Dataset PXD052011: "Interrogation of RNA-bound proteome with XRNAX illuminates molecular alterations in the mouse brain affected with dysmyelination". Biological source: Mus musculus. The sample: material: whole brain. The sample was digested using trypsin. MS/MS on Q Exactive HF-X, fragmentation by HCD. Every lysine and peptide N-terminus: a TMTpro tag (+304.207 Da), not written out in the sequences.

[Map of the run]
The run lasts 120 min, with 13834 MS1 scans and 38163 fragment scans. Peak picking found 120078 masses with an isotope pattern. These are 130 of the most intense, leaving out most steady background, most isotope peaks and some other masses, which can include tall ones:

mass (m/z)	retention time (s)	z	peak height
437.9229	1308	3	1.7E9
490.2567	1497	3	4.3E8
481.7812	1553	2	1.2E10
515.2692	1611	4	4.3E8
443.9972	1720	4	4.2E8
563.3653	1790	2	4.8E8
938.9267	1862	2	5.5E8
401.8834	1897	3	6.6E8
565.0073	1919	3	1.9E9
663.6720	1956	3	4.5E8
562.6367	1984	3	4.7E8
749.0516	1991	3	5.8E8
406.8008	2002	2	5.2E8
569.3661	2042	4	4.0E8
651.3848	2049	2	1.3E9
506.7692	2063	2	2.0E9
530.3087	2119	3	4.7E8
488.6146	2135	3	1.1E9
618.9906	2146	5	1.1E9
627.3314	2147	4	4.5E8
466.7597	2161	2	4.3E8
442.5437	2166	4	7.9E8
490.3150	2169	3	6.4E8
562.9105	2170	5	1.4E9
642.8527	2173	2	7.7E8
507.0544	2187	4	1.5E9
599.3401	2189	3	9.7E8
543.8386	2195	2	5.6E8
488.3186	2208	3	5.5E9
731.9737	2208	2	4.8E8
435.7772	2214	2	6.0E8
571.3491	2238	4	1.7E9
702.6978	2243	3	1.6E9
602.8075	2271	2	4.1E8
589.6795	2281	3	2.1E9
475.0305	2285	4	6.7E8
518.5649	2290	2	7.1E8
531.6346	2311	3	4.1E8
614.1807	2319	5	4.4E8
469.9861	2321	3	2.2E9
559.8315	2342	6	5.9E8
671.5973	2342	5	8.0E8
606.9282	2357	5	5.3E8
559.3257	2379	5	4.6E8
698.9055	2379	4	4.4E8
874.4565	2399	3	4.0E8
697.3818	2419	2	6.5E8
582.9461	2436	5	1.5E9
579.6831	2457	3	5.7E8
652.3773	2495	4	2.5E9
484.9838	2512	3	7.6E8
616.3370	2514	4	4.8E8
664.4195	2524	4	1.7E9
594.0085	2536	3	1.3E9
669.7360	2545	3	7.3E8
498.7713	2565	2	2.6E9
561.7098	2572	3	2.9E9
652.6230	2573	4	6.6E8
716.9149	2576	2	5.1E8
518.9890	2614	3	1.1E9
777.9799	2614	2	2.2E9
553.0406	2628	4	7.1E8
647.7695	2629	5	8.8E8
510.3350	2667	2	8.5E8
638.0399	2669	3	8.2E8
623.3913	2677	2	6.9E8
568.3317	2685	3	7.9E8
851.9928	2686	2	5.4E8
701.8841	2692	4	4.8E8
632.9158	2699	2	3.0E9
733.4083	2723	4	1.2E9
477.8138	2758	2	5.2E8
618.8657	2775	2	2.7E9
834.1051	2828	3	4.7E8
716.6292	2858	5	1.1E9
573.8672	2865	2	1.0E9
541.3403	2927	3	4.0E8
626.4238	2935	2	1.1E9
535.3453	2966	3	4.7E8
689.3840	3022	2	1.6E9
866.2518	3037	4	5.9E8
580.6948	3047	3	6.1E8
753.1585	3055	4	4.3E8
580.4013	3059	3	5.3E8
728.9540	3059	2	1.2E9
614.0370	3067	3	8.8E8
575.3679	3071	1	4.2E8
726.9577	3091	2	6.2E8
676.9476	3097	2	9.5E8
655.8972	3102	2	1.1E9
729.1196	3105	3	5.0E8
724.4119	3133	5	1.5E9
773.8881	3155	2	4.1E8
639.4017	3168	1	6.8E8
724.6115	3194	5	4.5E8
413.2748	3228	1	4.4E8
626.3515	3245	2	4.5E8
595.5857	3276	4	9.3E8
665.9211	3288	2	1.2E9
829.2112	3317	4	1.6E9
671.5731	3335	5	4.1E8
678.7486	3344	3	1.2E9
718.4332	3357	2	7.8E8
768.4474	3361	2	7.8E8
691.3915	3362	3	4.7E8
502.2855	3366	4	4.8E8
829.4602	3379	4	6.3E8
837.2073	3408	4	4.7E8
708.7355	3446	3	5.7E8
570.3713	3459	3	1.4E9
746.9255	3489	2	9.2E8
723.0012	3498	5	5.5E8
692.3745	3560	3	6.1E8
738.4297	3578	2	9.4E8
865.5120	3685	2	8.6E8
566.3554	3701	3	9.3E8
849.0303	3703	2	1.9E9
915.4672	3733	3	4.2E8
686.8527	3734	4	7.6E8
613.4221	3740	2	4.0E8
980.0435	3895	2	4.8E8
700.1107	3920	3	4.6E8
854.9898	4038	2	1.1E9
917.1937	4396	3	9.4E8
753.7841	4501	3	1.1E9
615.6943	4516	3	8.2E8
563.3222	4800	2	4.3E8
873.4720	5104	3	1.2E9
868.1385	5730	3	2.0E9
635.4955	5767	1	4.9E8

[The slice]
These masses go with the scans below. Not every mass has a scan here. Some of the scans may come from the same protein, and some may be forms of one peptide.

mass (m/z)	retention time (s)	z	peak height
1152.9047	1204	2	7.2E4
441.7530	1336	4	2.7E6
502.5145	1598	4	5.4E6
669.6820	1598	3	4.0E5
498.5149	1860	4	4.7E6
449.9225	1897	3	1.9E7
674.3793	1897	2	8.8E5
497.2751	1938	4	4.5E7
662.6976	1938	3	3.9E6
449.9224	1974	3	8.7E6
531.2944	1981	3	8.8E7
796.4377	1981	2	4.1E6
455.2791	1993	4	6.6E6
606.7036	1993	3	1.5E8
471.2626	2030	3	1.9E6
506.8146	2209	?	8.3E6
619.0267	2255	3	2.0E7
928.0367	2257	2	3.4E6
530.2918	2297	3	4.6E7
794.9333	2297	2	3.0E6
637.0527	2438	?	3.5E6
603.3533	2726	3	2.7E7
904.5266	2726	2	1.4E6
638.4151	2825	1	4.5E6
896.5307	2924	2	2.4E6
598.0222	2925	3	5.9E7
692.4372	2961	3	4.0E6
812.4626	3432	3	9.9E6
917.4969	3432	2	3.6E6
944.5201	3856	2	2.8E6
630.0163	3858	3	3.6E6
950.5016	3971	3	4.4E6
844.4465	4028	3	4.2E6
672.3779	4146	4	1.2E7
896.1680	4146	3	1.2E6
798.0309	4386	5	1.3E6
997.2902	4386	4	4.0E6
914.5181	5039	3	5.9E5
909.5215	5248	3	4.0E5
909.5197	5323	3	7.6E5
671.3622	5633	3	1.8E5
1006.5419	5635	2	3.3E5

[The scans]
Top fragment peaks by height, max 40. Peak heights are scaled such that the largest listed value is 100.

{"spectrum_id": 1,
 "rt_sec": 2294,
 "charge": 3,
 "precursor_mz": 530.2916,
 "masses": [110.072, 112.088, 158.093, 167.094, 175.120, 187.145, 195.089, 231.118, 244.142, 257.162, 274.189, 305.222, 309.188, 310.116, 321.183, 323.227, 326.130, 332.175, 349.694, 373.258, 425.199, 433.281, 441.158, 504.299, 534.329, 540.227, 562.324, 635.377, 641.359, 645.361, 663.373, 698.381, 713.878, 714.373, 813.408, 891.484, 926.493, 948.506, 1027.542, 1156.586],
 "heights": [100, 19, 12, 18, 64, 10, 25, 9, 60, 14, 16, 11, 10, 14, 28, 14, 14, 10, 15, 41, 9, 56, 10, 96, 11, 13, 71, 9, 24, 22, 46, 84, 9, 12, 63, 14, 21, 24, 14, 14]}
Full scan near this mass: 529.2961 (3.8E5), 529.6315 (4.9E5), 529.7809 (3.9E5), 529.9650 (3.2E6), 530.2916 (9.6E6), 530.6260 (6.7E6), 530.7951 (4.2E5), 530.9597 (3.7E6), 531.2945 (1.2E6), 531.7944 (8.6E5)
Possible identities:
#1 QETLDGHMVVR	0.99
Protein: a variant or close relative of Neural cell adhesion molecule 1 (Ncam1, P13595)
Peak identities: 175.120 (y1); 274.189 (y2); 373.258 (y3); 504.299 (y4); 641.359 (y5); 321.183 (y5(2+)); 698.381 (y6); 349.694 (y6(2+)); 813.408 (y7); 926.493 (y8); 1027.542 (y9); 1156.586 (y10); 562.324 (b2); 663.373 (b3); 891.484 (b5); 948.506 (b6); 158.093 (y1-17); 257.162 (y2-17); 244.142 (y4-17(2+)); 645.361 (b3-18); 534.329 (a2); 635.377 (a3); 167.094 (int(GH-28)); 195.089 (int(GH)); 231.118 (int(MV)); 310.116 (int(DGH)); 326.130 (int(GHM)); 425.199 (int(GHMV)); 441.158 (int(DGHM)); 110.072 (imm(H)); 112.088 (imm(R-17))

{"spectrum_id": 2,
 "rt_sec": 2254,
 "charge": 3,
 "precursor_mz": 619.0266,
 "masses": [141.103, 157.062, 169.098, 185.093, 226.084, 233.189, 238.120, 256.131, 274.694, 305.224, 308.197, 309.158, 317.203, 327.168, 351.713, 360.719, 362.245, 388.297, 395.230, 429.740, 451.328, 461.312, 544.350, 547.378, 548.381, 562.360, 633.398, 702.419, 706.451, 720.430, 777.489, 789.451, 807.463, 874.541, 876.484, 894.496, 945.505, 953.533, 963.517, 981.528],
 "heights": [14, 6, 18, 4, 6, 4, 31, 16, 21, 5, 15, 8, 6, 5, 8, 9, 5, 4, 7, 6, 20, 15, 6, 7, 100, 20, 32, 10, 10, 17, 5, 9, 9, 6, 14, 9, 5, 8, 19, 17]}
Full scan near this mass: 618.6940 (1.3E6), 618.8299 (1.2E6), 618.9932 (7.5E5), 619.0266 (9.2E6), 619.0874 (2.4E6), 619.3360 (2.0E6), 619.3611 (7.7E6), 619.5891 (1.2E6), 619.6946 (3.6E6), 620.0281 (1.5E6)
Possible identities:
#1 GVTASSSSPASAPK	0.99
Protein: Neural cell adhesion molecule 1 (Ncam1, P13595)
Peak identities: 451.328 (y1); 548.381 (y2); 274.694 (y2(2+)); 706.451 (y4); 777.489 (y5); 874.541 (y6); 362.245 (b1); 461.312 (b2); 562.360 (b3); 633.398 (b4); 720.430 (b5); 807.463 (b6); 894.496 (b7); 981.528 (b8); 544.350 (b3-18); 702.419 (b5-18); 789.451 (b6-18); 876.484 (b7-18); 963.517 (b8-18); 953.533 (a8); 141.103 (int(PA-28)); 169.098 (int(PA)); 185.093 (int(SP)); 238.120 (int(SPA-18)); 256.131 (int(SPA)); 327.168 (int(PASA))

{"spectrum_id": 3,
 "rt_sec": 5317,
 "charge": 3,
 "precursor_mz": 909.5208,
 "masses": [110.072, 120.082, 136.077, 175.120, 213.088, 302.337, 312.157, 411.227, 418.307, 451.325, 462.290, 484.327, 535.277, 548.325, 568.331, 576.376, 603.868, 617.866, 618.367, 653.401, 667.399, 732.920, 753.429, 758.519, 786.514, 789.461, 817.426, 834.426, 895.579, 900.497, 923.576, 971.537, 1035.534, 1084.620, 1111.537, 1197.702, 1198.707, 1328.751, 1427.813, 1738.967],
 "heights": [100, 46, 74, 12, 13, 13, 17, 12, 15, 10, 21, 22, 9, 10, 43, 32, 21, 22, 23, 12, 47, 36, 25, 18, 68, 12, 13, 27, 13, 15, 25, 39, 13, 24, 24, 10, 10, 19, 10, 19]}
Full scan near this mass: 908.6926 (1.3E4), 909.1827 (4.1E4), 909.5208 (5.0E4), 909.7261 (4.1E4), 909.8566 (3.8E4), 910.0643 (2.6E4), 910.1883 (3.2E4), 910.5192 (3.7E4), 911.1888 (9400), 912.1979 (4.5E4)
Possible identities:
#1 LASPIHPDVVMLIAFPGDILM(ox)R picked at isotope +1	0.95
Protein: Excitatory amino acid transporter 2 (Slc1a2, P43006)
Peak identities: 175.120 (y1); 548.325 (y4); 817.426 (y7); 1035.534 (y9); 418.307 (b1); 576.376 (b3); 786.514 (b5); 923.576 (b6); 462.290 (b6(2+)); 568.331 (b8(2+)); 617.866 (b9(2+)); 667.399 (b10(2+)); 732.920 (b11(2+)); 789.461 (b12(2+)); 484.327 (y4-64); 753.429 (y7-64); 900.497 (y8-64); 971.537 (y9-64); 1084.620 (y10-64); 1197.702 (y11-64); 1328.751 (y12-64); 1427.813 (y13-64); 1738.967 (y16-64); 758.519 (a5); 895.579 (a6); 213.088 (int(PD)); 312.157 (int(PDV)); 411.227 (int(PDVV)); 110.072 (imm(H)); 120.082 (imm(F)); 618.367 (b9(2+) iso1); 1198.707 (y11-64 iso1)

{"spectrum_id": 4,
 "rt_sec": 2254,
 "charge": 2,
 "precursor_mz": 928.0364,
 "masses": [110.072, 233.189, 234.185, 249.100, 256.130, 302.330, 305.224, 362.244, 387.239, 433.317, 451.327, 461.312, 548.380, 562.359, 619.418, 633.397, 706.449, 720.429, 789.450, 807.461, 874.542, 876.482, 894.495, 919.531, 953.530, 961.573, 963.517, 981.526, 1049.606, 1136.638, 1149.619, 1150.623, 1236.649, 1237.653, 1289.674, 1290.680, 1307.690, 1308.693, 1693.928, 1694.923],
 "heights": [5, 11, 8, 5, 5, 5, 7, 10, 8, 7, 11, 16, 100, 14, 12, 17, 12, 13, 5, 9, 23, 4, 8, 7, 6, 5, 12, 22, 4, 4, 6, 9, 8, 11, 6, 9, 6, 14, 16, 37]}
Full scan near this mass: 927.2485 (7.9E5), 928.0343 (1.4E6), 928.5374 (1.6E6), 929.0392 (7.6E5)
Same neutral mass as scan 2, at another charge and at about the same time. Shared peaks include scan 2's b5, b6, b7, b8, y1, y2, y4 and y6.
Possible identities:
#1 GVTASSSSPASAPK	0.99
Protein: Neural cell adhesion molecule 1 (Ncam1, P13595)
Peak identities: 451.327 (y1); 548.380 (y2); 619.418 (y3); 706.449 (y4); 874.542 (y6); 961.573 (y7); 362.244 (b1); 461.312 (b2); 562.359 (b3); 633.397 (b4); 720.429 (b5); 807.461 (b6); 894.495 (b7); 981.526 (b8); 1149.619 (b10); 1236.649 (b11); 1307.690 (b12); 789.450 (b6-18); 876.482 (b7-18); 963.517 (b8-18); 1289.674 (b12-18); 433.317 (a2); 953.530 (a8); 919.531 (precursor-17(2+)); 256.130 (int(SPA)); 1237.653 (b11 iso1)

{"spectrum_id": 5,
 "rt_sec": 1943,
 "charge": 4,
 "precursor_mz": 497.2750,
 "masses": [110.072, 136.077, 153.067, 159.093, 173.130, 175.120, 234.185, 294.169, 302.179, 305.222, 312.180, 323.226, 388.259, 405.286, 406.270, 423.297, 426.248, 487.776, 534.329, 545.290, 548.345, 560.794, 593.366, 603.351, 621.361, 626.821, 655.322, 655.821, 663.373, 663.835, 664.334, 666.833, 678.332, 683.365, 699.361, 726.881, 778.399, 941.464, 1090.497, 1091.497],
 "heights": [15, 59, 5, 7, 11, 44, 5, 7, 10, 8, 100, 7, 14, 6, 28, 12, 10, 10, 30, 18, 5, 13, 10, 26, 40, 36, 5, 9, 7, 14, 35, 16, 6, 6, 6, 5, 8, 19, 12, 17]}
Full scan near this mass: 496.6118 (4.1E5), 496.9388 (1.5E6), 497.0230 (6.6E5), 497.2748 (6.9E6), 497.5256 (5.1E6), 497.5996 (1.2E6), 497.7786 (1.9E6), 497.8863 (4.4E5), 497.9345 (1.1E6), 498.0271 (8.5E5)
Possible identities:
#1 TQSIYDDKN(deam)HR	0.99
Protein: Excitatory amino acid transporter 2 (Slc1a2, P43006)
Peak identities: 175.120 (y1); 312.180 (y2); 487.776 (y5(2+)); 545.290 (y6(2+)); 626.821 (y7(2+)); 683.365 (y8(2+)); 726.881 (y9(2+)); 406.270 (b1); 534.329 (b2); 621.361 (b3); 294.169 (y2-18); 603.351 (b3-18); 593.366 (a3); 548.345 (int(DK)); 663.373 (int(DDK)); 778.399 (int(DDKN(deam))); 110.072 (imm(H)); 136.077 (imm(Y))

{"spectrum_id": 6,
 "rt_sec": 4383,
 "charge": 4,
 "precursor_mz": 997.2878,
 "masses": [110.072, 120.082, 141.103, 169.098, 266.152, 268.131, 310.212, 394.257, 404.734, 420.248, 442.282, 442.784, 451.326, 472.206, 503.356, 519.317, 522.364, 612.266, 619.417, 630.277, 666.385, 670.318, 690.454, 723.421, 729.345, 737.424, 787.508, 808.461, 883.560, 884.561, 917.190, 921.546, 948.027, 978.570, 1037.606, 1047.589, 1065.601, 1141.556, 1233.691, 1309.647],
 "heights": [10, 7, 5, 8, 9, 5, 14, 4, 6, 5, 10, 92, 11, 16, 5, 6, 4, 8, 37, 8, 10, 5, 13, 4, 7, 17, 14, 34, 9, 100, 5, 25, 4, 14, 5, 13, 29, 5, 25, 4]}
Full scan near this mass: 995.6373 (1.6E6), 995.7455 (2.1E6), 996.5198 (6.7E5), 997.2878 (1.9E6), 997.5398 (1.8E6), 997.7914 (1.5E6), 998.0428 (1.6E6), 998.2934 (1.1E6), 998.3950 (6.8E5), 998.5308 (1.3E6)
Possible identities:
#1 DVFAALGSPAPATGASGQASELAPSTADSAVPPAPAK	0.90
Protein: a variant or close relative of Neural cell adhesion molecule 1 (Ncam1, P13595)
Peak identities: 451.326 (y1); 522.364 (y2); 619.417 (y3); 310.212 (y3(2+)); 690.454 (y4); 787.508 (y5); 394.257 (y5(2+)); 884.561 (y6); 442.784 (y6(2+)); 420.248 (b1); 519.317 (b2); 666.385 (b3); 737.424 (b4); 808.461 (b5); 921.546 (b6); 978.570 (b7); 1065.601 (b8); 1233.691 (b10); 1047.589 (b8-18); 1037.606 (a8); 141.103 (int(PA-28)); 169.098 (int(PA)); 266.152 (int(PAP)); 472.206 (int(PSTAD)); 120.082 (imm(F))

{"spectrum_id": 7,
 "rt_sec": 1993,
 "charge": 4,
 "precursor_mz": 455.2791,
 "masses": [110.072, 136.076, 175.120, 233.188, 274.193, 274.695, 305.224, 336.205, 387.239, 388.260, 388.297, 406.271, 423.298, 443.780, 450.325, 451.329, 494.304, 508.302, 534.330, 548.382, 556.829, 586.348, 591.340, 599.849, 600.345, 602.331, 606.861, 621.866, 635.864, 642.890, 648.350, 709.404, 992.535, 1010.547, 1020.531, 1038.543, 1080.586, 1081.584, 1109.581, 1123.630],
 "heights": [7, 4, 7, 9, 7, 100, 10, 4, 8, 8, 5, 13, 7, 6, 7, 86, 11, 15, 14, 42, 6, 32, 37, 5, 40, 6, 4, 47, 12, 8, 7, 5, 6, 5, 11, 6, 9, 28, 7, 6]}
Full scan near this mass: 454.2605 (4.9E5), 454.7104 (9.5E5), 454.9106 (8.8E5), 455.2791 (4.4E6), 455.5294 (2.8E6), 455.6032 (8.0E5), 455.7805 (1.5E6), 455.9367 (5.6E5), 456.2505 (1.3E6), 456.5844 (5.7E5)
Possible identities:
#1 TQPVREPSAPK	0.99
Protein: Neural cell adhesion molecule 1 (Ncam1, P13595)
Peak identities: 451.329 (y1); 548.382 (y2); 274.695 (y2(2+)); 642.890 (y9(2+)); 406.271 (b1); 534.330 (b2); 443.780 (b5(2+)); 508.302 (b6(2+)); 556.829 (b7(2+)); 600.345 (b8(2+)); 635.864 (b9(2+)); 591.340 (b8-18(2+))

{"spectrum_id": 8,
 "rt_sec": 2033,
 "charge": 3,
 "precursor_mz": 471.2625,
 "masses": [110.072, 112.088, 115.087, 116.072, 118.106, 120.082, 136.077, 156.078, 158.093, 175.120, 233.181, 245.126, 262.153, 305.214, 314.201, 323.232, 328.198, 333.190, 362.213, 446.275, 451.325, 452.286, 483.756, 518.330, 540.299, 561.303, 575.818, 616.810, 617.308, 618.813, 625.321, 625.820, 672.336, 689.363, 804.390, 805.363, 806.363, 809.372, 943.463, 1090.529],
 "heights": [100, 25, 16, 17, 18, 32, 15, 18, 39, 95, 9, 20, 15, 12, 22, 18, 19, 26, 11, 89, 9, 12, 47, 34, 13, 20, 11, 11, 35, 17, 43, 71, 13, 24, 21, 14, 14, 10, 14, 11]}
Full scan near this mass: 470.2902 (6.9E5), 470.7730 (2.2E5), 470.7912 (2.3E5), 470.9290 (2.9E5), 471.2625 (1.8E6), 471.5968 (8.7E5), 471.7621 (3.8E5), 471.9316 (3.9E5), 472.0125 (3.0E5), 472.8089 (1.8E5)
Possible identities:
#1 FRDQDLASR	0.99
Protein: Putative RNA-binding protein Luc7-like 2 (Luc7l2, Q7TNC4)
Peak identities: 175.120 (y1); 262.153 (y2); 333.190 (y3); 446.275 (y4); 561.303 (y5); 689.363 (y6); 804.390 (y7); 452.286 (b1); 362.213 (b3(2+)); 483.756 (b5(2+)); 540.299 (b6(2+)); 575.818 (b7(2+)); 158.093 (y1-17); 245.126 (y2-17); 672.336 (y6-17); 943.463 (y8-17); 112.088 (imm(R-17)); 120.082 (imm(F)); 305.214 (tag ion)

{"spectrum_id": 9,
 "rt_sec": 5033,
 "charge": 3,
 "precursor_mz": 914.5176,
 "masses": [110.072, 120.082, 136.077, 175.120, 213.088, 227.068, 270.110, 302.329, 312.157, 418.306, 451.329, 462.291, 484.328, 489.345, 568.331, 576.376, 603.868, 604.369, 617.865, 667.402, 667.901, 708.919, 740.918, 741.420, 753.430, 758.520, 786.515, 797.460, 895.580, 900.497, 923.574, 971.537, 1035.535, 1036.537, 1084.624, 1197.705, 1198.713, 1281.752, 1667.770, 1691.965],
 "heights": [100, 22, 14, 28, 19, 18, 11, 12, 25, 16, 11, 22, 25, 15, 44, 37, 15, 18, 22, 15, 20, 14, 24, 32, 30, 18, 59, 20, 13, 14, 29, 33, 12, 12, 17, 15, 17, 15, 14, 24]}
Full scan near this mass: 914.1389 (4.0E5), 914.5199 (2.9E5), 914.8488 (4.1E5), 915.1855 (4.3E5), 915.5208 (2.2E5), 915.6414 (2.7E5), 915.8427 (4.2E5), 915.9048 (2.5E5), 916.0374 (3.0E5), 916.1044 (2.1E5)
Possible identities:
#1 LASPIHPDVVM(ox)LIAFPGDILM(ox)R	0.98
Protein: Excitatory amino acid transporter 2 (Slc1a2, P43006)
Peak identities: 175.120 (y1); 1035.535 (y9); 418.306 (b1); 489.345 (b2); 576.376 (b3); 786.515 (b5); 923.574 (b6); 462.291 (b6(2+)); 568.331 (b8(2+)); 617.865 (b9(2+)); 667.402 (b10(2+)); 740.918 (b11(2+)); 797.460 (b12(2+)); 484.328 (y4-64); 753.430 (y7-64); 971.537 (y9-64); 1084.624 (y10-64); 758.520 (a5); 895.580 (a6); 213.088 (int(PD)); 270.110 (int(PGD)); 312.157 (int(PDV)); 110.072 (imm(H)); 120.082 (imm(F)); 667.901 (b10(2+) iso1); 741.420 (b11(2+) iso1); 1036.537 (y9 iso1)

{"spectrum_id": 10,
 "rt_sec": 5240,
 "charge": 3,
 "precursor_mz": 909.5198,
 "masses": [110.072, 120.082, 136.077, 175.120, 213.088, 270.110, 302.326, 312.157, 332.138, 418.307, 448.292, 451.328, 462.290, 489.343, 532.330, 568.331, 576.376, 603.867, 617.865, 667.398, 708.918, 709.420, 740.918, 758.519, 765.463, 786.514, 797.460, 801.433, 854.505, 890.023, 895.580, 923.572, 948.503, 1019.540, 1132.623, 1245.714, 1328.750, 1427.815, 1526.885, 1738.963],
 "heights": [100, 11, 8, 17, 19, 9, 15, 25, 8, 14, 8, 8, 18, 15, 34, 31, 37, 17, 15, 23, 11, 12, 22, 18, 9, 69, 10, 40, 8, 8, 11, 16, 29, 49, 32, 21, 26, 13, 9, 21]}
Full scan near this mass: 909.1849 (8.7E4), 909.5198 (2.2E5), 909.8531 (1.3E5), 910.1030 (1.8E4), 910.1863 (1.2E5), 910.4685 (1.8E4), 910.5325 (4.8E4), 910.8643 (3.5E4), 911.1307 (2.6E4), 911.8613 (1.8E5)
Possible identities:
#1 LASPIHPDVVM(ox)LIAFPGDILMR picked at isotope +1	0.99
Protein: Excitatory amino acid transporter 2 (Slc1a2, P43006)
Peak identities: 175.120 (y1); 532.330 (y4); 801.433 (y7); 948.503 (y8); 1019.540 (y9); 1132.623 (y10); 1245.714 (y11); 418.307 (b1); 489.343 (b2); 576.376 (b3); 786.514 (b5); 923.572 (b6); 462.290 (b6(2+)); 568.331 (b8(2+)); 617.865 (b9(2+)); 667.398 (b10(2+)); 740.918 (b11(2+)); 797.460 (b12(2+)); 1328.750 (y12-64); 1427.815 (y13-64); 1526.885 (y14-64); 1738.963 (y16-64); 758.519 (a5); 895.580 (a6); 213.088 (int(PD)); 270.110 (int(PGD)); 312.157 (int(PDV)); 110.072 (imm(H)); 120.082 (imm(F))

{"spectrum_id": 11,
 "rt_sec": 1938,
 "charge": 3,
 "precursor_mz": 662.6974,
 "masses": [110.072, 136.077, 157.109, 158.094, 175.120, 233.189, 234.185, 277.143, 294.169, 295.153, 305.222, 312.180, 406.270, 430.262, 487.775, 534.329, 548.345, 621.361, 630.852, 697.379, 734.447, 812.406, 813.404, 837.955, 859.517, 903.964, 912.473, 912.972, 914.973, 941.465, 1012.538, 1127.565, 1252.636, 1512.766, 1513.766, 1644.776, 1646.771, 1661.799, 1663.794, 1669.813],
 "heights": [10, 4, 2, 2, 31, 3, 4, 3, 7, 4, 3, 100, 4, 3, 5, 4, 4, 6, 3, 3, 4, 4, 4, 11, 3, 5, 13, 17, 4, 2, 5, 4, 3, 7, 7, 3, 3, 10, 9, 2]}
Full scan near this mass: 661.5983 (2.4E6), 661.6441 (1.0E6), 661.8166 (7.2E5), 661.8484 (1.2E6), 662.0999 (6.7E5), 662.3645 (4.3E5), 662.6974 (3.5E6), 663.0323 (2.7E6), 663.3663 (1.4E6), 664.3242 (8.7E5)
Same neutral mass as scan 5, in a different charge state and at about the same time. Recurring here: that scan's b1, b2, b3, y1, y2 and y5(2+).
Possible identities:
#1 TQSIYDDKN(deam)HR	0.99
Protein: Excitatory amino acid transporter 2 (Slc1a2, P43006)
Peak identities: 175.120 (y1); 312.180 (y2); 859.517 (y4); 430.262 (y4(2+)); 487.775 (y5(2+)); 1252.636 (y7); 406.270 (b1); 534.329 (b2); 621.361 (b3); 734.447 (b4); 1012.538 (b6); 1127.565 (b7); 837.955 (b9(2+)); 157.109 (y1-18); 158.094 (y1-17); 294.169 (y2-18); 295.153 (y2-17); 548.345 (int(DK)); 110.072 (imm(H)); 136.077 (imm(Y))

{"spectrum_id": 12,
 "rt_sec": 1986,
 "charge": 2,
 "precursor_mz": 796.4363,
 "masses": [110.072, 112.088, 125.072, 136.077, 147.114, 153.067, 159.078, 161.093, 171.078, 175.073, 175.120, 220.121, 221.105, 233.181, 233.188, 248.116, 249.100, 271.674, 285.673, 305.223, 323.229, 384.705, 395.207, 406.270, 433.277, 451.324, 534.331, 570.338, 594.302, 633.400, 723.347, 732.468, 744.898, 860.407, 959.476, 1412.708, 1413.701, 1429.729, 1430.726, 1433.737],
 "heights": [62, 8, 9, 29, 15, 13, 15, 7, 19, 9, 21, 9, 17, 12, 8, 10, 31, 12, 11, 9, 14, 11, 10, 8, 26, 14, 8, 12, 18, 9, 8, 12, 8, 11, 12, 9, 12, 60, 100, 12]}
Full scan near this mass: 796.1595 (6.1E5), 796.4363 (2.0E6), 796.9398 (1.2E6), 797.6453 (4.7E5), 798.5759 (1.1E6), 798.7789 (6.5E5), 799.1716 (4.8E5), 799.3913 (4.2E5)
Possible identities:
#1 TQVVHESFQGR	0.99
Protein: Myelin-associated glycoprotein (Mag, P20917)
Peak identities: 175.120 (y1); 594.302 (y5); 723.347 (y6); 860.407 (y7); 959.476 (y8); 633.400 (b3); 732.468 (b4); 110.072 (imm(H)); 112.088 (imm(R-17))

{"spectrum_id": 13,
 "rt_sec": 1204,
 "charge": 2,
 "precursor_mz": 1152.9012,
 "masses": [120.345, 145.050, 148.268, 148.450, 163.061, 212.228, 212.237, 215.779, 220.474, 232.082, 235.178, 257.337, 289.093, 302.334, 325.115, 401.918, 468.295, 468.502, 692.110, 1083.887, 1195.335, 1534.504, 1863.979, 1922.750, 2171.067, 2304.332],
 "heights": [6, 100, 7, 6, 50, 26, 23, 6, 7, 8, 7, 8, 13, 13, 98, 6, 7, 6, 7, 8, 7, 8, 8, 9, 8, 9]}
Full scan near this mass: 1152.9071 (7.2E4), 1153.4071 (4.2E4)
Possible identities: unassigned

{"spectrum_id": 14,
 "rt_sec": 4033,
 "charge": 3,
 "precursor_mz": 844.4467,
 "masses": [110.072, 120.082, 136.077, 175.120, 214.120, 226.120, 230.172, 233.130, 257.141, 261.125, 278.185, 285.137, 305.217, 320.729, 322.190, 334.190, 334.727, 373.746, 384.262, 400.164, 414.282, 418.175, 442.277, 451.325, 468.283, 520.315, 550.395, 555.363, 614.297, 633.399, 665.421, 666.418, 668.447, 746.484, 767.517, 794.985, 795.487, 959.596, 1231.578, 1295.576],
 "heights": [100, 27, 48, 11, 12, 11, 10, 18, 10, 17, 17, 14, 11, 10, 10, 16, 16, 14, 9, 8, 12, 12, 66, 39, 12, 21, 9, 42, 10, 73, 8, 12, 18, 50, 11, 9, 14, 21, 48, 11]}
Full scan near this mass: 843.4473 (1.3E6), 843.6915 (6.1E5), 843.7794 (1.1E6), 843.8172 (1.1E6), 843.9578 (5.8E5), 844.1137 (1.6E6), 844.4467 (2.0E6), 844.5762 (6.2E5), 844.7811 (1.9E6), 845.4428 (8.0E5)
Possible identities:
#1 TNLIVNYLPQNM(ox)TQEEFR picked at isotope +1	0.85
#2 another sequence or form	0.15
Protein: ELAV-like protein 4 (Elavl4, Q61701)
Peak identities: 175.120 (y1); 322.190 (y2); 226.120 (y3(2+)); 1295.576 (y10); 520.315 (b2); 633.399 (b3); 746.484 (b4); 959.596 (b6); 1231.578 (y10-64); 120.082 (imm(F)); 136.077 (imm(Y)); 305.217 (tag ion)

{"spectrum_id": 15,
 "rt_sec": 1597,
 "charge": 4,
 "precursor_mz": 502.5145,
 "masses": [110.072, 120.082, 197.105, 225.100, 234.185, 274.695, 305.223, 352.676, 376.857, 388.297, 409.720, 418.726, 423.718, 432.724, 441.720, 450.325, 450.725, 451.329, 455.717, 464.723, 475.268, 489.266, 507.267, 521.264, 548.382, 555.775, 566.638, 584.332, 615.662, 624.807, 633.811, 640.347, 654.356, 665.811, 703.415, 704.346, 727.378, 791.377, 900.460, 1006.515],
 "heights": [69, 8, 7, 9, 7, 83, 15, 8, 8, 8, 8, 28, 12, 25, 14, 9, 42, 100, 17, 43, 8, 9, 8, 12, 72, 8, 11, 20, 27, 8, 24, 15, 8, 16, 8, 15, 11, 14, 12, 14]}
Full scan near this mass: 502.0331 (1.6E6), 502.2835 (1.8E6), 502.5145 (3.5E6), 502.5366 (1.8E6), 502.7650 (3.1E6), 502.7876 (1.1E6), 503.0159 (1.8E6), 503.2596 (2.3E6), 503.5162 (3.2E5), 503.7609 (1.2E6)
Possible identities:
#1 M(ox)HDSHLSSDEPK	0.99
Protein: Excitatory amino acid transporter 2 (Slc1a2, P43006)
Peak identities: 451.329 (y1); 548.382 (y2); 274.695 (y2(2+)); 704.346 (b3); 352.676 (b3(2+)); 791.377 (b4); 464.723 (b5(2+)); 521.264 (b6(2+)); 376.857 (b7(3+)); 665.811 (b9(2+)); 640.347 (b3-64); 727.378 (b4-64); 455.717 (b5-18(2+)); 555.775 (b7-18(2+)); 197.105 (int(SH-28)); 225.100 (int(SH)); 110.072 (imm(H))

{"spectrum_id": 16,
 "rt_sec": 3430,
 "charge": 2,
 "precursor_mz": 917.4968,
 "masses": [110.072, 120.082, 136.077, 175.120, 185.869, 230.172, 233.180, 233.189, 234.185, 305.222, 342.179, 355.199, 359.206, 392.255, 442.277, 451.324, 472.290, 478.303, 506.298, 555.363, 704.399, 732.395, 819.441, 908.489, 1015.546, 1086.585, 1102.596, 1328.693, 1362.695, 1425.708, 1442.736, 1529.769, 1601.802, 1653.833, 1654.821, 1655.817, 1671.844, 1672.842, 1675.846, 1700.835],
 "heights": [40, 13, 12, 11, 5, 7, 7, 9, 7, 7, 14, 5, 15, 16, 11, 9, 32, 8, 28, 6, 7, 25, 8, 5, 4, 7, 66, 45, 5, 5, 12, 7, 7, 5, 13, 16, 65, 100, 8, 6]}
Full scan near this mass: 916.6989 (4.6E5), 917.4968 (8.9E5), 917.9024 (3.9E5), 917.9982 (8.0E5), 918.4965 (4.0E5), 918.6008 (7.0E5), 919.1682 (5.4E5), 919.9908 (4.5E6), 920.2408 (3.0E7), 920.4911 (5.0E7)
Possible identities:
#1 SNPEPSVAFELPSR	0.99
Protein: Myelin-associated glycoprotein (Mag, P20917)
Peak identities: 175.120 (y1); 359.206 (y3); 472.290 (y4); 819.441 (y7); 1102.596 (y10); 1328.693 (y12); 1442.736 (y13); 732.395 (b4); 1015.546 (b7); 1086.585 (b8); 1362.695 (b10); 342.179 (y3-17); 1425.708 (y13-17); 478.303 (a2); 704.399 (a4); 908.489 (precursor-18(2+)); 355.199 (int(PSVA)); 120.082 (imm(F))

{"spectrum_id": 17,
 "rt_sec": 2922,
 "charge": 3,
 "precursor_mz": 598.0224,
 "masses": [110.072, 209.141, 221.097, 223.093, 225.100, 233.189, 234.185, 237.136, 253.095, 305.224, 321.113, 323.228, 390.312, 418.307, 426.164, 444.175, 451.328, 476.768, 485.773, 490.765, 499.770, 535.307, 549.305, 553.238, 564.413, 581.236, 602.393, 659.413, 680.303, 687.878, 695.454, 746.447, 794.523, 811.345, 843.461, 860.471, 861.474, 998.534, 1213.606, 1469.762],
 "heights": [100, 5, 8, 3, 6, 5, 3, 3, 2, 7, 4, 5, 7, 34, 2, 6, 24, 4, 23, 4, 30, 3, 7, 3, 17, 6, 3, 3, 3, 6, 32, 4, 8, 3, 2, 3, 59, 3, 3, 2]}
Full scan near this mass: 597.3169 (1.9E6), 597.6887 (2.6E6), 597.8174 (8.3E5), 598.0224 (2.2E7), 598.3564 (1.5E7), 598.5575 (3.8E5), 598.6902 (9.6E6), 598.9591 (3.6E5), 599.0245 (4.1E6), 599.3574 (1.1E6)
Possible identities:
#1 LPSGSDHVMLK	0.99
Protein: Neural cell adhesion molecule 1 (Ncam1, P13595)
Peak identities: 451.328 (y1); 564.413 (y2); 695.454 (y3); 794.523 (y4); 687.878 (y10(2+)); 418.307 (b1); 602.393 (b3); 659.413 (b4); 746.447 (b5); 861.474 (b6); 998.534 (b7); 499.770 (b7(2+)); 549.305 (b8(2+)); 843.461 (b6-18); 490.765 (b7-18(2+)); 390.312 (a1); 209.141 (int(HV-28)); 225.100 (int(DH-28)); 237.136 (int(HV)); 253.095 (int(DH)); 444.175 (int(PSGSD)); 581.236 (int(PSGSDH)); 110.072 (imm(H))

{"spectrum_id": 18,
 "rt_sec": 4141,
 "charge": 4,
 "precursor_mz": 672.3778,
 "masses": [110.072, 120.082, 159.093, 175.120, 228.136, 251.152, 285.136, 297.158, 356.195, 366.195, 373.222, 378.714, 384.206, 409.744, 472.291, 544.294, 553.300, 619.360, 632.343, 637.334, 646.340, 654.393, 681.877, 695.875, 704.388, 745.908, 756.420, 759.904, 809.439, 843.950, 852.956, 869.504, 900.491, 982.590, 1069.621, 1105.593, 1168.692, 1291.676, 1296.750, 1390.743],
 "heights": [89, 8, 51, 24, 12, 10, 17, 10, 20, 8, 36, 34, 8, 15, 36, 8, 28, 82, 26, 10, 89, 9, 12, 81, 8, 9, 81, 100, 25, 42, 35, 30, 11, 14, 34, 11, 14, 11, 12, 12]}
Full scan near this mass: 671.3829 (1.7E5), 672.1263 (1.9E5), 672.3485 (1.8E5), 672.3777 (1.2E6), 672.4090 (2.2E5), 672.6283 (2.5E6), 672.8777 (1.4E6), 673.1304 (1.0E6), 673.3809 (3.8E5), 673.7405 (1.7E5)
Possible identities:
#1 LREDEGTWVQVSLLHFVPTR	0.99
Protein: Myelin-associated glycoprotein (Mag, P20917)
Peak identities: 175.120 (y1); 373.222 (y3); 472.291 (y4); 619.360 (y5); 756.420 (y6); 378.714 (y6(2+)); 869.504 (y7); 982.590 (y8); 1069.621 (y9); 1168.692 (y10); 1296.750 (y11); 409.744 (b4(2+)); 1105.593 (b7); 553.300 (b7(2+)); 1291.676 (b8); 646.340 (b8(2+)); 1390.743 (b9); 695.875 (b9(2+)); 759.904 (b10(2+)); 809.439 (b11(2+)); 852.956 (b12(2+)); 356.195 (y3-17); 228.136 (y4-17(2+)); 544.294 (b7-18(2+)); 637.334 (b8-18(2+)); 843.950 (b12-18(2+)); 900.491 (b13-18(2+)); 251.152 (int(LH)); 285.136 (int(HF)); 384.206 (int(HFV)); 110.072 (imm(H)); 120.082 (imm(F)); 159.093 (imm(W))

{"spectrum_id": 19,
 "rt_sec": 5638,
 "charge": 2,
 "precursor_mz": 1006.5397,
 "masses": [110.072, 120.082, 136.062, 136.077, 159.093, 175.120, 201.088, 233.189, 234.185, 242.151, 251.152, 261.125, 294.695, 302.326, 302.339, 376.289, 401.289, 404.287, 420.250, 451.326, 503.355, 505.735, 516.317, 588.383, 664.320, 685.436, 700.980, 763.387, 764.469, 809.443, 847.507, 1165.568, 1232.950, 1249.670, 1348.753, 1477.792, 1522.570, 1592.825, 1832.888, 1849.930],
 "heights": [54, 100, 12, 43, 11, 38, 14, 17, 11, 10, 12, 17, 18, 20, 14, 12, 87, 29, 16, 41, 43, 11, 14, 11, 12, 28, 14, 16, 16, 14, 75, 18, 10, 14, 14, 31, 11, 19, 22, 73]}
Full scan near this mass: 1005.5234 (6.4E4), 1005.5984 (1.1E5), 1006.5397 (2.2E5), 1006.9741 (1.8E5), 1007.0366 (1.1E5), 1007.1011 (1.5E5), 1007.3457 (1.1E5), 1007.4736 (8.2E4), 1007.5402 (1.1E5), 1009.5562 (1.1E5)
Possible identities:
#1 N(deam)DEVSSLDAFLDLIR	0.99
Protein: Excitatory amino acid transporter 2 (Slc1a2, P43006)
Peak identities: 175.120 (y1); 401.289 (y3); 516.317 (y4); 847.507 (y7); 1249.670 (y11); 1348.753 (y12); 1477.792 (y13); 1592.825 (y14); 420.250 (b1); 664.320 (b3); 763.387 (b4); 1165.568 (b8); 120.082 (imm(F))

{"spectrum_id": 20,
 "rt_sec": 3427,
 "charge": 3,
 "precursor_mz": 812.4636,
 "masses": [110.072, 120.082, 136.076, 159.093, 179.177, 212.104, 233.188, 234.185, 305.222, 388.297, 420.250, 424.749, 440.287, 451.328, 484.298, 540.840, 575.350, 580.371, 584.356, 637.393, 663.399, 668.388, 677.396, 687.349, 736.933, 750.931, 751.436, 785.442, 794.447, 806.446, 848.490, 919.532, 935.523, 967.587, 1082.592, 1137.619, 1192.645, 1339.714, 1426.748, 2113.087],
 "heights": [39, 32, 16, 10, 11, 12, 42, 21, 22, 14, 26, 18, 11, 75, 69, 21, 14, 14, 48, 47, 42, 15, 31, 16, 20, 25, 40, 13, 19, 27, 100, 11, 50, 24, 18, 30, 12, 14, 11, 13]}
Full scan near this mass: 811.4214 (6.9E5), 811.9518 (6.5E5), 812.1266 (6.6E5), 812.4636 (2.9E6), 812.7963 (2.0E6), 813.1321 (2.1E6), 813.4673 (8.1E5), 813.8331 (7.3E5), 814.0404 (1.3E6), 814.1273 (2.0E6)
Possible identities:
#1 DKDISWFSPNGEK	0.99
Protein: Neural cell adhesion molecule 1 (Ncam1, P13595)
Peak identities: 451.328 (y1); 580.371 (y2); 637.393 (y3); 751.436 (y4); 848.490 (y5); 424.749 (y5(2+)); 935.523 (y6); 1082.592 (y7); 420.250 (b1); 967.587 (b3); 484.298 (b3(2+)); 540.840 (b4(2+)); 584.356 (b5(2+)); 677.396 (b6(2+)); 750.931 (b7(2+)); 794.447 (b8(2+)); 575.350 (b5-18(2+)); 668.388 (b6-18(2+)); 785.442 (b8-18(2+)); 212.104 (int(PN)); 120.082 (imm(F)); 159.093 (imm(W))

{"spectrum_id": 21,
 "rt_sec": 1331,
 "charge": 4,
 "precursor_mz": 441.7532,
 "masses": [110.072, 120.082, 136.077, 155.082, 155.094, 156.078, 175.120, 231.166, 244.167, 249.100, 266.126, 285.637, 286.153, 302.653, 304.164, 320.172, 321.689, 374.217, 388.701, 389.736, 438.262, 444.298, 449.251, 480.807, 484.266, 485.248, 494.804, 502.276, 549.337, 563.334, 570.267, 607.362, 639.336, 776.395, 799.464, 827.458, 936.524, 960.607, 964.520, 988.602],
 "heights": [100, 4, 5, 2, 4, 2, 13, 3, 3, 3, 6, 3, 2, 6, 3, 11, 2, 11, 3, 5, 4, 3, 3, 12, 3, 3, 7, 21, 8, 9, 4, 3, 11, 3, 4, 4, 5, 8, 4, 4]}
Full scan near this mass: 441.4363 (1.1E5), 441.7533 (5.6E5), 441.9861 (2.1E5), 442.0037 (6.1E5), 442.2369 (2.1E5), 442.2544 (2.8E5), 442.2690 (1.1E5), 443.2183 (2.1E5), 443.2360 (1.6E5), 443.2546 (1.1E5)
Possible identities:
#1 RYPGPLHHQAQR	0.99
Protein: ELAV-like protein 4 (Elavl4, Q61701)
Peak identities: 175.120 (y1); 374.217 (y3); 502.276 (y4); 639.336 (y5); 320.172 (y5(2+)); 776.395 (y6); 388.701 (y6(2+)); 231.166 (b1(2+)); 389.736 (b4(2+)); 438.262 (b5(2+)); 988.602 (b6); 494.804 (b6(2+)); 563.334 (b7(2+)); 286.153 (y2-17); 484.266 (y4-18); 485.248 (y4-17); 607.362 (b2-17); 960.607 (a6); 155.082 (int(PG)); 266.126 (int(HQ)); 110.072 (imm(H)); 136.077 (imm(Y))

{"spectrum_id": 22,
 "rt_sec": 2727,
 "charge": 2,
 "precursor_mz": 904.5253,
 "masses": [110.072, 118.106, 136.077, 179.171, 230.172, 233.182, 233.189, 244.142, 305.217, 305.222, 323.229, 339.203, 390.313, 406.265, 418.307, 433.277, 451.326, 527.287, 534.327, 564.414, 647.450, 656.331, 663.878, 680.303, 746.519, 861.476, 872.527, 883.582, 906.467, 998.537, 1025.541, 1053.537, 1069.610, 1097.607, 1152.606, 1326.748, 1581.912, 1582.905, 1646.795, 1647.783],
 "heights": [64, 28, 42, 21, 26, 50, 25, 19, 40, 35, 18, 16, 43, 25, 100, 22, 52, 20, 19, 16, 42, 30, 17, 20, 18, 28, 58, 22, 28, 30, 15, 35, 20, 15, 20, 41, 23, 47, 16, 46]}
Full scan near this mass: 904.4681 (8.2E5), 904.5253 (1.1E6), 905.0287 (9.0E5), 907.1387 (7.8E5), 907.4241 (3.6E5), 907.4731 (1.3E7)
Against scan 17, this peptide measures about 15.99 Da heavier. Recurring here: that scan's b1, b6, b7, y1 and y2.
Possible identities:
#1 LPSGSDHVM(ox)LK	0.99
Protein: Neural cell adhesion molecule 1 (Ncam1, P13595)
Peak identities: 451.326 (y1); 564.414 (y2); 418.307 (b1); 861.476 (b6); 998.537 (b7); 1097.607 (b8); 647.450 (y3-64); 746.519 (y4-64); 883.582 (y5-64); 1326.748 (y10-64); 390.313 (a1); 1069.610 (a8); 872.527 (precursor-64(2+)); 110.072 (imm(H)); 305.217 (tag ion)

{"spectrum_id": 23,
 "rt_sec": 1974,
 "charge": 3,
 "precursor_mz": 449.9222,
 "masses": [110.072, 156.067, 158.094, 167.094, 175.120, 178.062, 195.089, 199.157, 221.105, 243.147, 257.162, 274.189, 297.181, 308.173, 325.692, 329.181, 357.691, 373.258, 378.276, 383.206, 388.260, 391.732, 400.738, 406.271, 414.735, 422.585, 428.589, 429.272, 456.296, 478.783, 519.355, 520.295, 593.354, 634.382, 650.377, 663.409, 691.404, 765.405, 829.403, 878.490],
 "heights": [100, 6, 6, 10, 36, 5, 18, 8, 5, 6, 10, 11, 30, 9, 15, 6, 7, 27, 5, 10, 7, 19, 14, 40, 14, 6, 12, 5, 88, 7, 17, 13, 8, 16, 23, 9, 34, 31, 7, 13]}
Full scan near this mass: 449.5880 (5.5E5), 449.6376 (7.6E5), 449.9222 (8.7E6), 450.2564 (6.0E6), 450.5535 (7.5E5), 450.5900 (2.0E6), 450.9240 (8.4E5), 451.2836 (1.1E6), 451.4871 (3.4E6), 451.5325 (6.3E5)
Against scan 1, the neutral mass is about 241.11 Da lighter. Recurring here: that scan's y1, y2 and y3.
Possible identities:
#1 TLDGHM(ox)VVR	0.99
Protein: Neural cell adhesion molecule 1 (Ncam1, P13595)
Peak identities: 175.120 (y1); 274.189 (y2); 373.258 (y3); 520.295 (y4); 329.181 (y5(2+)); 357.691 (y6(2+)); 829.403 (y7); 519.355 (b2); 634.382 (b3); 691.404 (b4); 414.735 (b5(2+)); 158.094 (y1-17); 257.162 (y2-17); 456.296 (y4-64); 593.354 (y5-64); 297.181 (y5-64(2+)); 650.377 (y6-64); 325.692 (y6-64(2+)); 765.405 (y7-64); 878.490 (y8-64); 428.589 (precursor-64(3+)); 167.094 (int(GH-28)); 195.089 (int(GH)); 110.072 (imm(H))

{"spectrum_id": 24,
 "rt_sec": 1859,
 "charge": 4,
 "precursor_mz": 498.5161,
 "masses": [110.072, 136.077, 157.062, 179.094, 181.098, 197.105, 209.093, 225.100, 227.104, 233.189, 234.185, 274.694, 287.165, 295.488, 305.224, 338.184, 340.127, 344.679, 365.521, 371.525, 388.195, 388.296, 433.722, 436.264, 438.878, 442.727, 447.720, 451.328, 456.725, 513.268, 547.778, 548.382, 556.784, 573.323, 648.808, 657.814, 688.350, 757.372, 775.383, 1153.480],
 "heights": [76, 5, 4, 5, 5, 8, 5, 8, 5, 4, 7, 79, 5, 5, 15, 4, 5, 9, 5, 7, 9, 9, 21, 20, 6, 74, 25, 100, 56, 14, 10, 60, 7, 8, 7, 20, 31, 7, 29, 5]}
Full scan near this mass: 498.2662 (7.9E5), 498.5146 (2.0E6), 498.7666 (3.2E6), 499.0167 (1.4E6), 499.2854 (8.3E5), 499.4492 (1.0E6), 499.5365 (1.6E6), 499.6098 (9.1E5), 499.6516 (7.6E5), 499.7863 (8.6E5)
Compared with scan 15, the neutral mass is about 15.99 Da lighter. The peaks in common include scan 15's y1, y2 and y2(2+). Moved by the same mass, divided by the ion's charge: that scan's b3 to 688.350, b3(2+) to 344.679, b4 to 775.383, b5(2+) to 456.725, b6(2+) to 513.268.
Possible identities:
#1 MHDSHLSSDEPK	0.99
Protein: Excitatory amino acid transporter 2 (Slc1a2, P43006)
Peak identities: 451.328 (y1); 548.382 (y2); 274.694 (y2(2+)); 436.264 (b1); 573.323 (b2); 287.165 (b2(2+)); 688.350 (b3); 344.679 (b3(2+)); 775.383 (b4); 388.195 (b4(2+)); 456.725 (b5(2+)); 513.268 (b6(2+)); 556.784 (b7(2+)); 371.525 (b7(3+)); 657.814 (b9(2+)); 438.878 (b9(3+)); 757.372 (b4-18); 447.720 (b5-18(2+)); 547.778 (b7-18(2+)); 648.808 (b9-18(2+)); 197.105 (int(SH-28)); 209.093 (int(EP-18)); 225.100 (int(SH)); 227.104 (int(EP)); 338.184 (int(SHL)); 340.127 (int(HDS)); 110.072 (imm(H))

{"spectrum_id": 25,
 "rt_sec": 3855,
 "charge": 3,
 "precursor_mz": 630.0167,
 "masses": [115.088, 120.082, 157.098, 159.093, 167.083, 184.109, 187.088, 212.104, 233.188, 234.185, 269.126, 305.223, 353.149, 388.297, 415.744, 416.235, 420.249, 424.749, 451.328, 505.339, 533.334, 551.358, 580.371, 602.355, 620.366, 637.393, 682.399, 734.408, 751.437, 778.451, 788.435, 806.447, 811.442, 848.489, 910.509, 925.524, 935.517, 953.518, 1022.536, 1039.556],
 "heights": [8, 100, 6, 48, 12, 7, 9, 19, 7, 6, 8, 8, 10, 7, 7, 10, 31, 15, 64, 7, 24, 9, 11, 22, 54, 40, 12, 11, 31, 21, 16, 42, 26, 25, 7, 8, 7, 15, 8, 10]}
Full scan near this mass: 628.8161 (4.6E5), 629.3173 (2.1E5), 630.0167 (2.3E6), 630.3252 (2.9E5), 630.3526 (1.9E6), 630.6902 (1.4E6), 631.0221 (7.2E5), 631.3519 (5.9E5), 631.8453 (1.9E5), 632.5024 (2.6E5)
Against scan 20, the neutral mass is about 547.34 Da lighter. Recurring here: scan 20's b1, y1, y2, y3, y4, y5, y5(2+) and y6.
Possible identities:
#1 DISWFSPNGEK	0.99
Protein: Neural cell adhesion molecule 1 (Ncam1, P13595)
Peak identities: 451.328 (y1); 580.371 (y2); 637.393 (y3); 751.437 (y4); 848.489 (y5); 424.749 (y5(2+)); 935.517 (y6); 420.249 (b1); 533.334 (b2); 620.366 (b3); 806.447 (b4); 953.518 (b5); 734.408 (y4-17); 415.744 (y5-18(2+)); 416.235 (y5-17(2+)); 602.355 (b3-18); 788.435 (b4-18); 1022.536 (b6-18); 505.339 (a2); 778.451 (a4); 925.524 (a5); 184.109 (int(PN-28)); 212.104 (int(PN)); 269.126 (int(PNG)); 120.082 (imm(F)); 159.093 (imm(W))

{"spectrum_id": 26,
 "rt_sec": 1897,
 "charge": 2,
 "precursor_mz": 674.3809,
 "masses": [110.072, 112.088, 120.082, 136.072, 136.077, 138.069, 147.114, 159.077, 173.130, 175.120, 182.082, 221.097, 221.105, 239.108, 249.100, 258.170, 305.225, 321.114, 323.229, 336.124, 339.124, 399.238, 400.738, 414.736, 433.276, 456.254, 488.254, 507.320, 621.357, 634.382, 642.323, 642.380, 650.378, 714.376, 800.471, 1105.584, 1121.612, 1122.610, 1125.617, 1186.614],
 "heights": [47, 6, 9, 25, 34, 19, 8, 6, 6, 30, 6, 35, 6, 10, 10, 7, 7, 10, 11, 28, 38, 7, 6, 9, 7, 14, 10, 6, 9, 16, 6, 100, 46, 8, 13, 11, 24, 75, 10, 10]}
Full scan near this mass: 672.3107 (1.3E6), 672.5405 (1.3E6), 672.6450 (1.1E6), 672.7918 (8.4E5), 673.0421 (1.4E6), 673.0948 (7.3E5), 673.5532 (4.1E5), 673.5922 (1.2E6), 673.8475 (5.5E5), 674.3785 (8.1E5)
Same neutral mass as scan 23, in a different charge state. The peaks in common include that scan's b3, b5(2+) and y1.
Possible identities:
#1 TLDGHM(ox)VVR	0.95
Protein: Neural cell adhesion molecule 1 (Ncam1, P13595)
Peak identities: 175.120 (y1); 714.376 (y6); 634.382 (b3); 414.736 (b5(2+)); 488.254 (b6(2+)); 650.378 (y6-64); 642.380 (precursor-64(2+)); 110.072 (imm(H)); 112.088 (imm(R-17))

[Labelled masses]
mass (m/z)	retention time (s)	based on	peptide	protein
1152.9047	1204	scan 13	unknown	-
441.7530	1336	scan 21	RYPGPLHHQAQR	Elavl4
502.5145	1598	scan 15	M(ox)HDSHLSSDEPK	Slc1a2
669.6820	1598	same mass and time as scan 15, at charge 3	M(ox)HDSHLSSDEPK	Slc1a2
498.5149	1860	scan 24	MHDSHLSSDEPK	Slc1a2
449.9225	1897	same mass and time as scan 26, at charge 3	TLDGHM(ox)VVR	Ncam1
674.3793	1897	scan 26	TLDGHM(ox)VVR	Ncam1
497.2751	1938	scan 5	TQSIYDDKN(deam)HR	Slc1a2
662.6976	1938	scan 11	TQSIYDDKN(deam)HR	Slc1a2
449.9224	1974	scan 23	TLDGHM(ox)VVR	Ncam1
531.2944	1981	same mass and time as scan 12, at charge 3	TQVVHESFQGR	Mag
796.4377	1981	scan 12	TQVVHESFQGR	Mag
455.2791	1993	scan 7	TQPVREPSAPK	Ncam1
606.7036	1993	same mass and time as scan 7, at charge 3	TQPVREPSAPK	Ncam1
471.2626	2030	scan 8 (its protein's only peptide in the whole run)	FRDQDLASR	Luc7l2 (rests on one peptide)
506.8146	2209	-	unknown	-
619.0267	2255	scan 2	GVTASSSSPASAPK	Ncam1
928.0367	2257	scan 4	GVTASSSSPASAPK	Ncam1
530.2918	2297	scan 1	QETLDGHMVVR	a variant or close relative of Ncam1
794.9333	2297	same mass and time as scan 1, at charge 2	QETLDGHMVVR	a variant or close relative of Ncam1
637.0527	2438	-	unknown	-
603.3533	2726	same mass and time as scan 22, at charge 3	LPSGSDHVM(ox)LK	Ncam1
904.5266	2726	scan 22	LPSGSDHVM(ox)LK	Ncam1
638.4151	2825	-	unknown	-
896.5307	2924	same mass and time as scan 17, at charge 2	LPSGSDHVMLK	Ncam1
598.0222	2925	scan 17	LPSGSDHVMLK	Ncam1
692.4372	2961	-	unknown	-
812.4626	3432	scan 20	DKDISWFSPNGEK	Ncam1
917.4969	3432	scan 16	SNPEPSVAFELPSR	Mag
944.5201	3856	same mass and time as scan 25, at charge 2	DISWFSPNGEK	Ncam1
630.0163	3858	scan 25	DISWFSPNGEK	Ncam1
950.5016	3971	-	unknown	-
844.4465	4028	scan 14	TNLIVNYLPQNM(ox)TQEEFR picked at isotope +1	Elavl4
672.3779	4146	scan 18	LREDEGTWVQVSLLHFVPTR	Mag
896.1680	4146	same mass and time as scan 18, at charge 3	LREDEGTWVQVSLLHFVPTR	Mag
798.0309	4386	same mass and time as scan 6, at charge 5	DVFAALGSPAPATGASGQASELAPSTADSAVPPAPAK	a variant or close relative of Ncam1
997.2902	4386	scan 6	DVFAALGSPAPATGASGQASELAPSTADSAVPPAPAK	a variant or close relative of Ncam1
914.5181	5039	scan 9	LASPIHPDVVM(ox)LIAFPGDILM(ox)R	Slc1a2
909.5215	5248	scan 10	LASPIHPDVVM(ox)LIAFPGDILMR picked at isotope +1	Slc1a2
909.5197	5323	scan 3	LASPIHPDVVMLIAFPGDILM(ox)R picked at isotope +1	Slc1a2
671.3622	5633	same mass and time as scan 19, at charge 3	N(deam)DEVSSLDAFLDLIR	Slc1a2
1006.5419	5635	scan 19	N(deam)DEVSSLDAFLDLIR	Slc1a2

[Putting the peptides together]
- Scans 1, 2, 4, 6, 7, 17, 20, 22, 23, 25 and 26: 8 peptides of Neural cell adhesion molecule 1 (Ncam1, P13595) or of its close relatives.
- Scans 3, 5, 9, 10, 11, 15, 19 and 24: 4 peptides of Excitatory amino acid transporter 2 (Slc1a2, P43006). These scans cover residues 18-29, 66-87, 159-173 and 518-528 of its 572 residues.
- Scans 12, 16 and 18: 3 peptides of Myelin-associated glycoprotein (Mag, P20917). These scans cover residues 78-88, 189-208 and 436-449 of its 627 residues.
- Scans 14 and 21: 2 peptides of ELAV-like protein 4 (Elavl4, Q61701). These scans cover residues 51-68 and 237-248 of its 385 residues.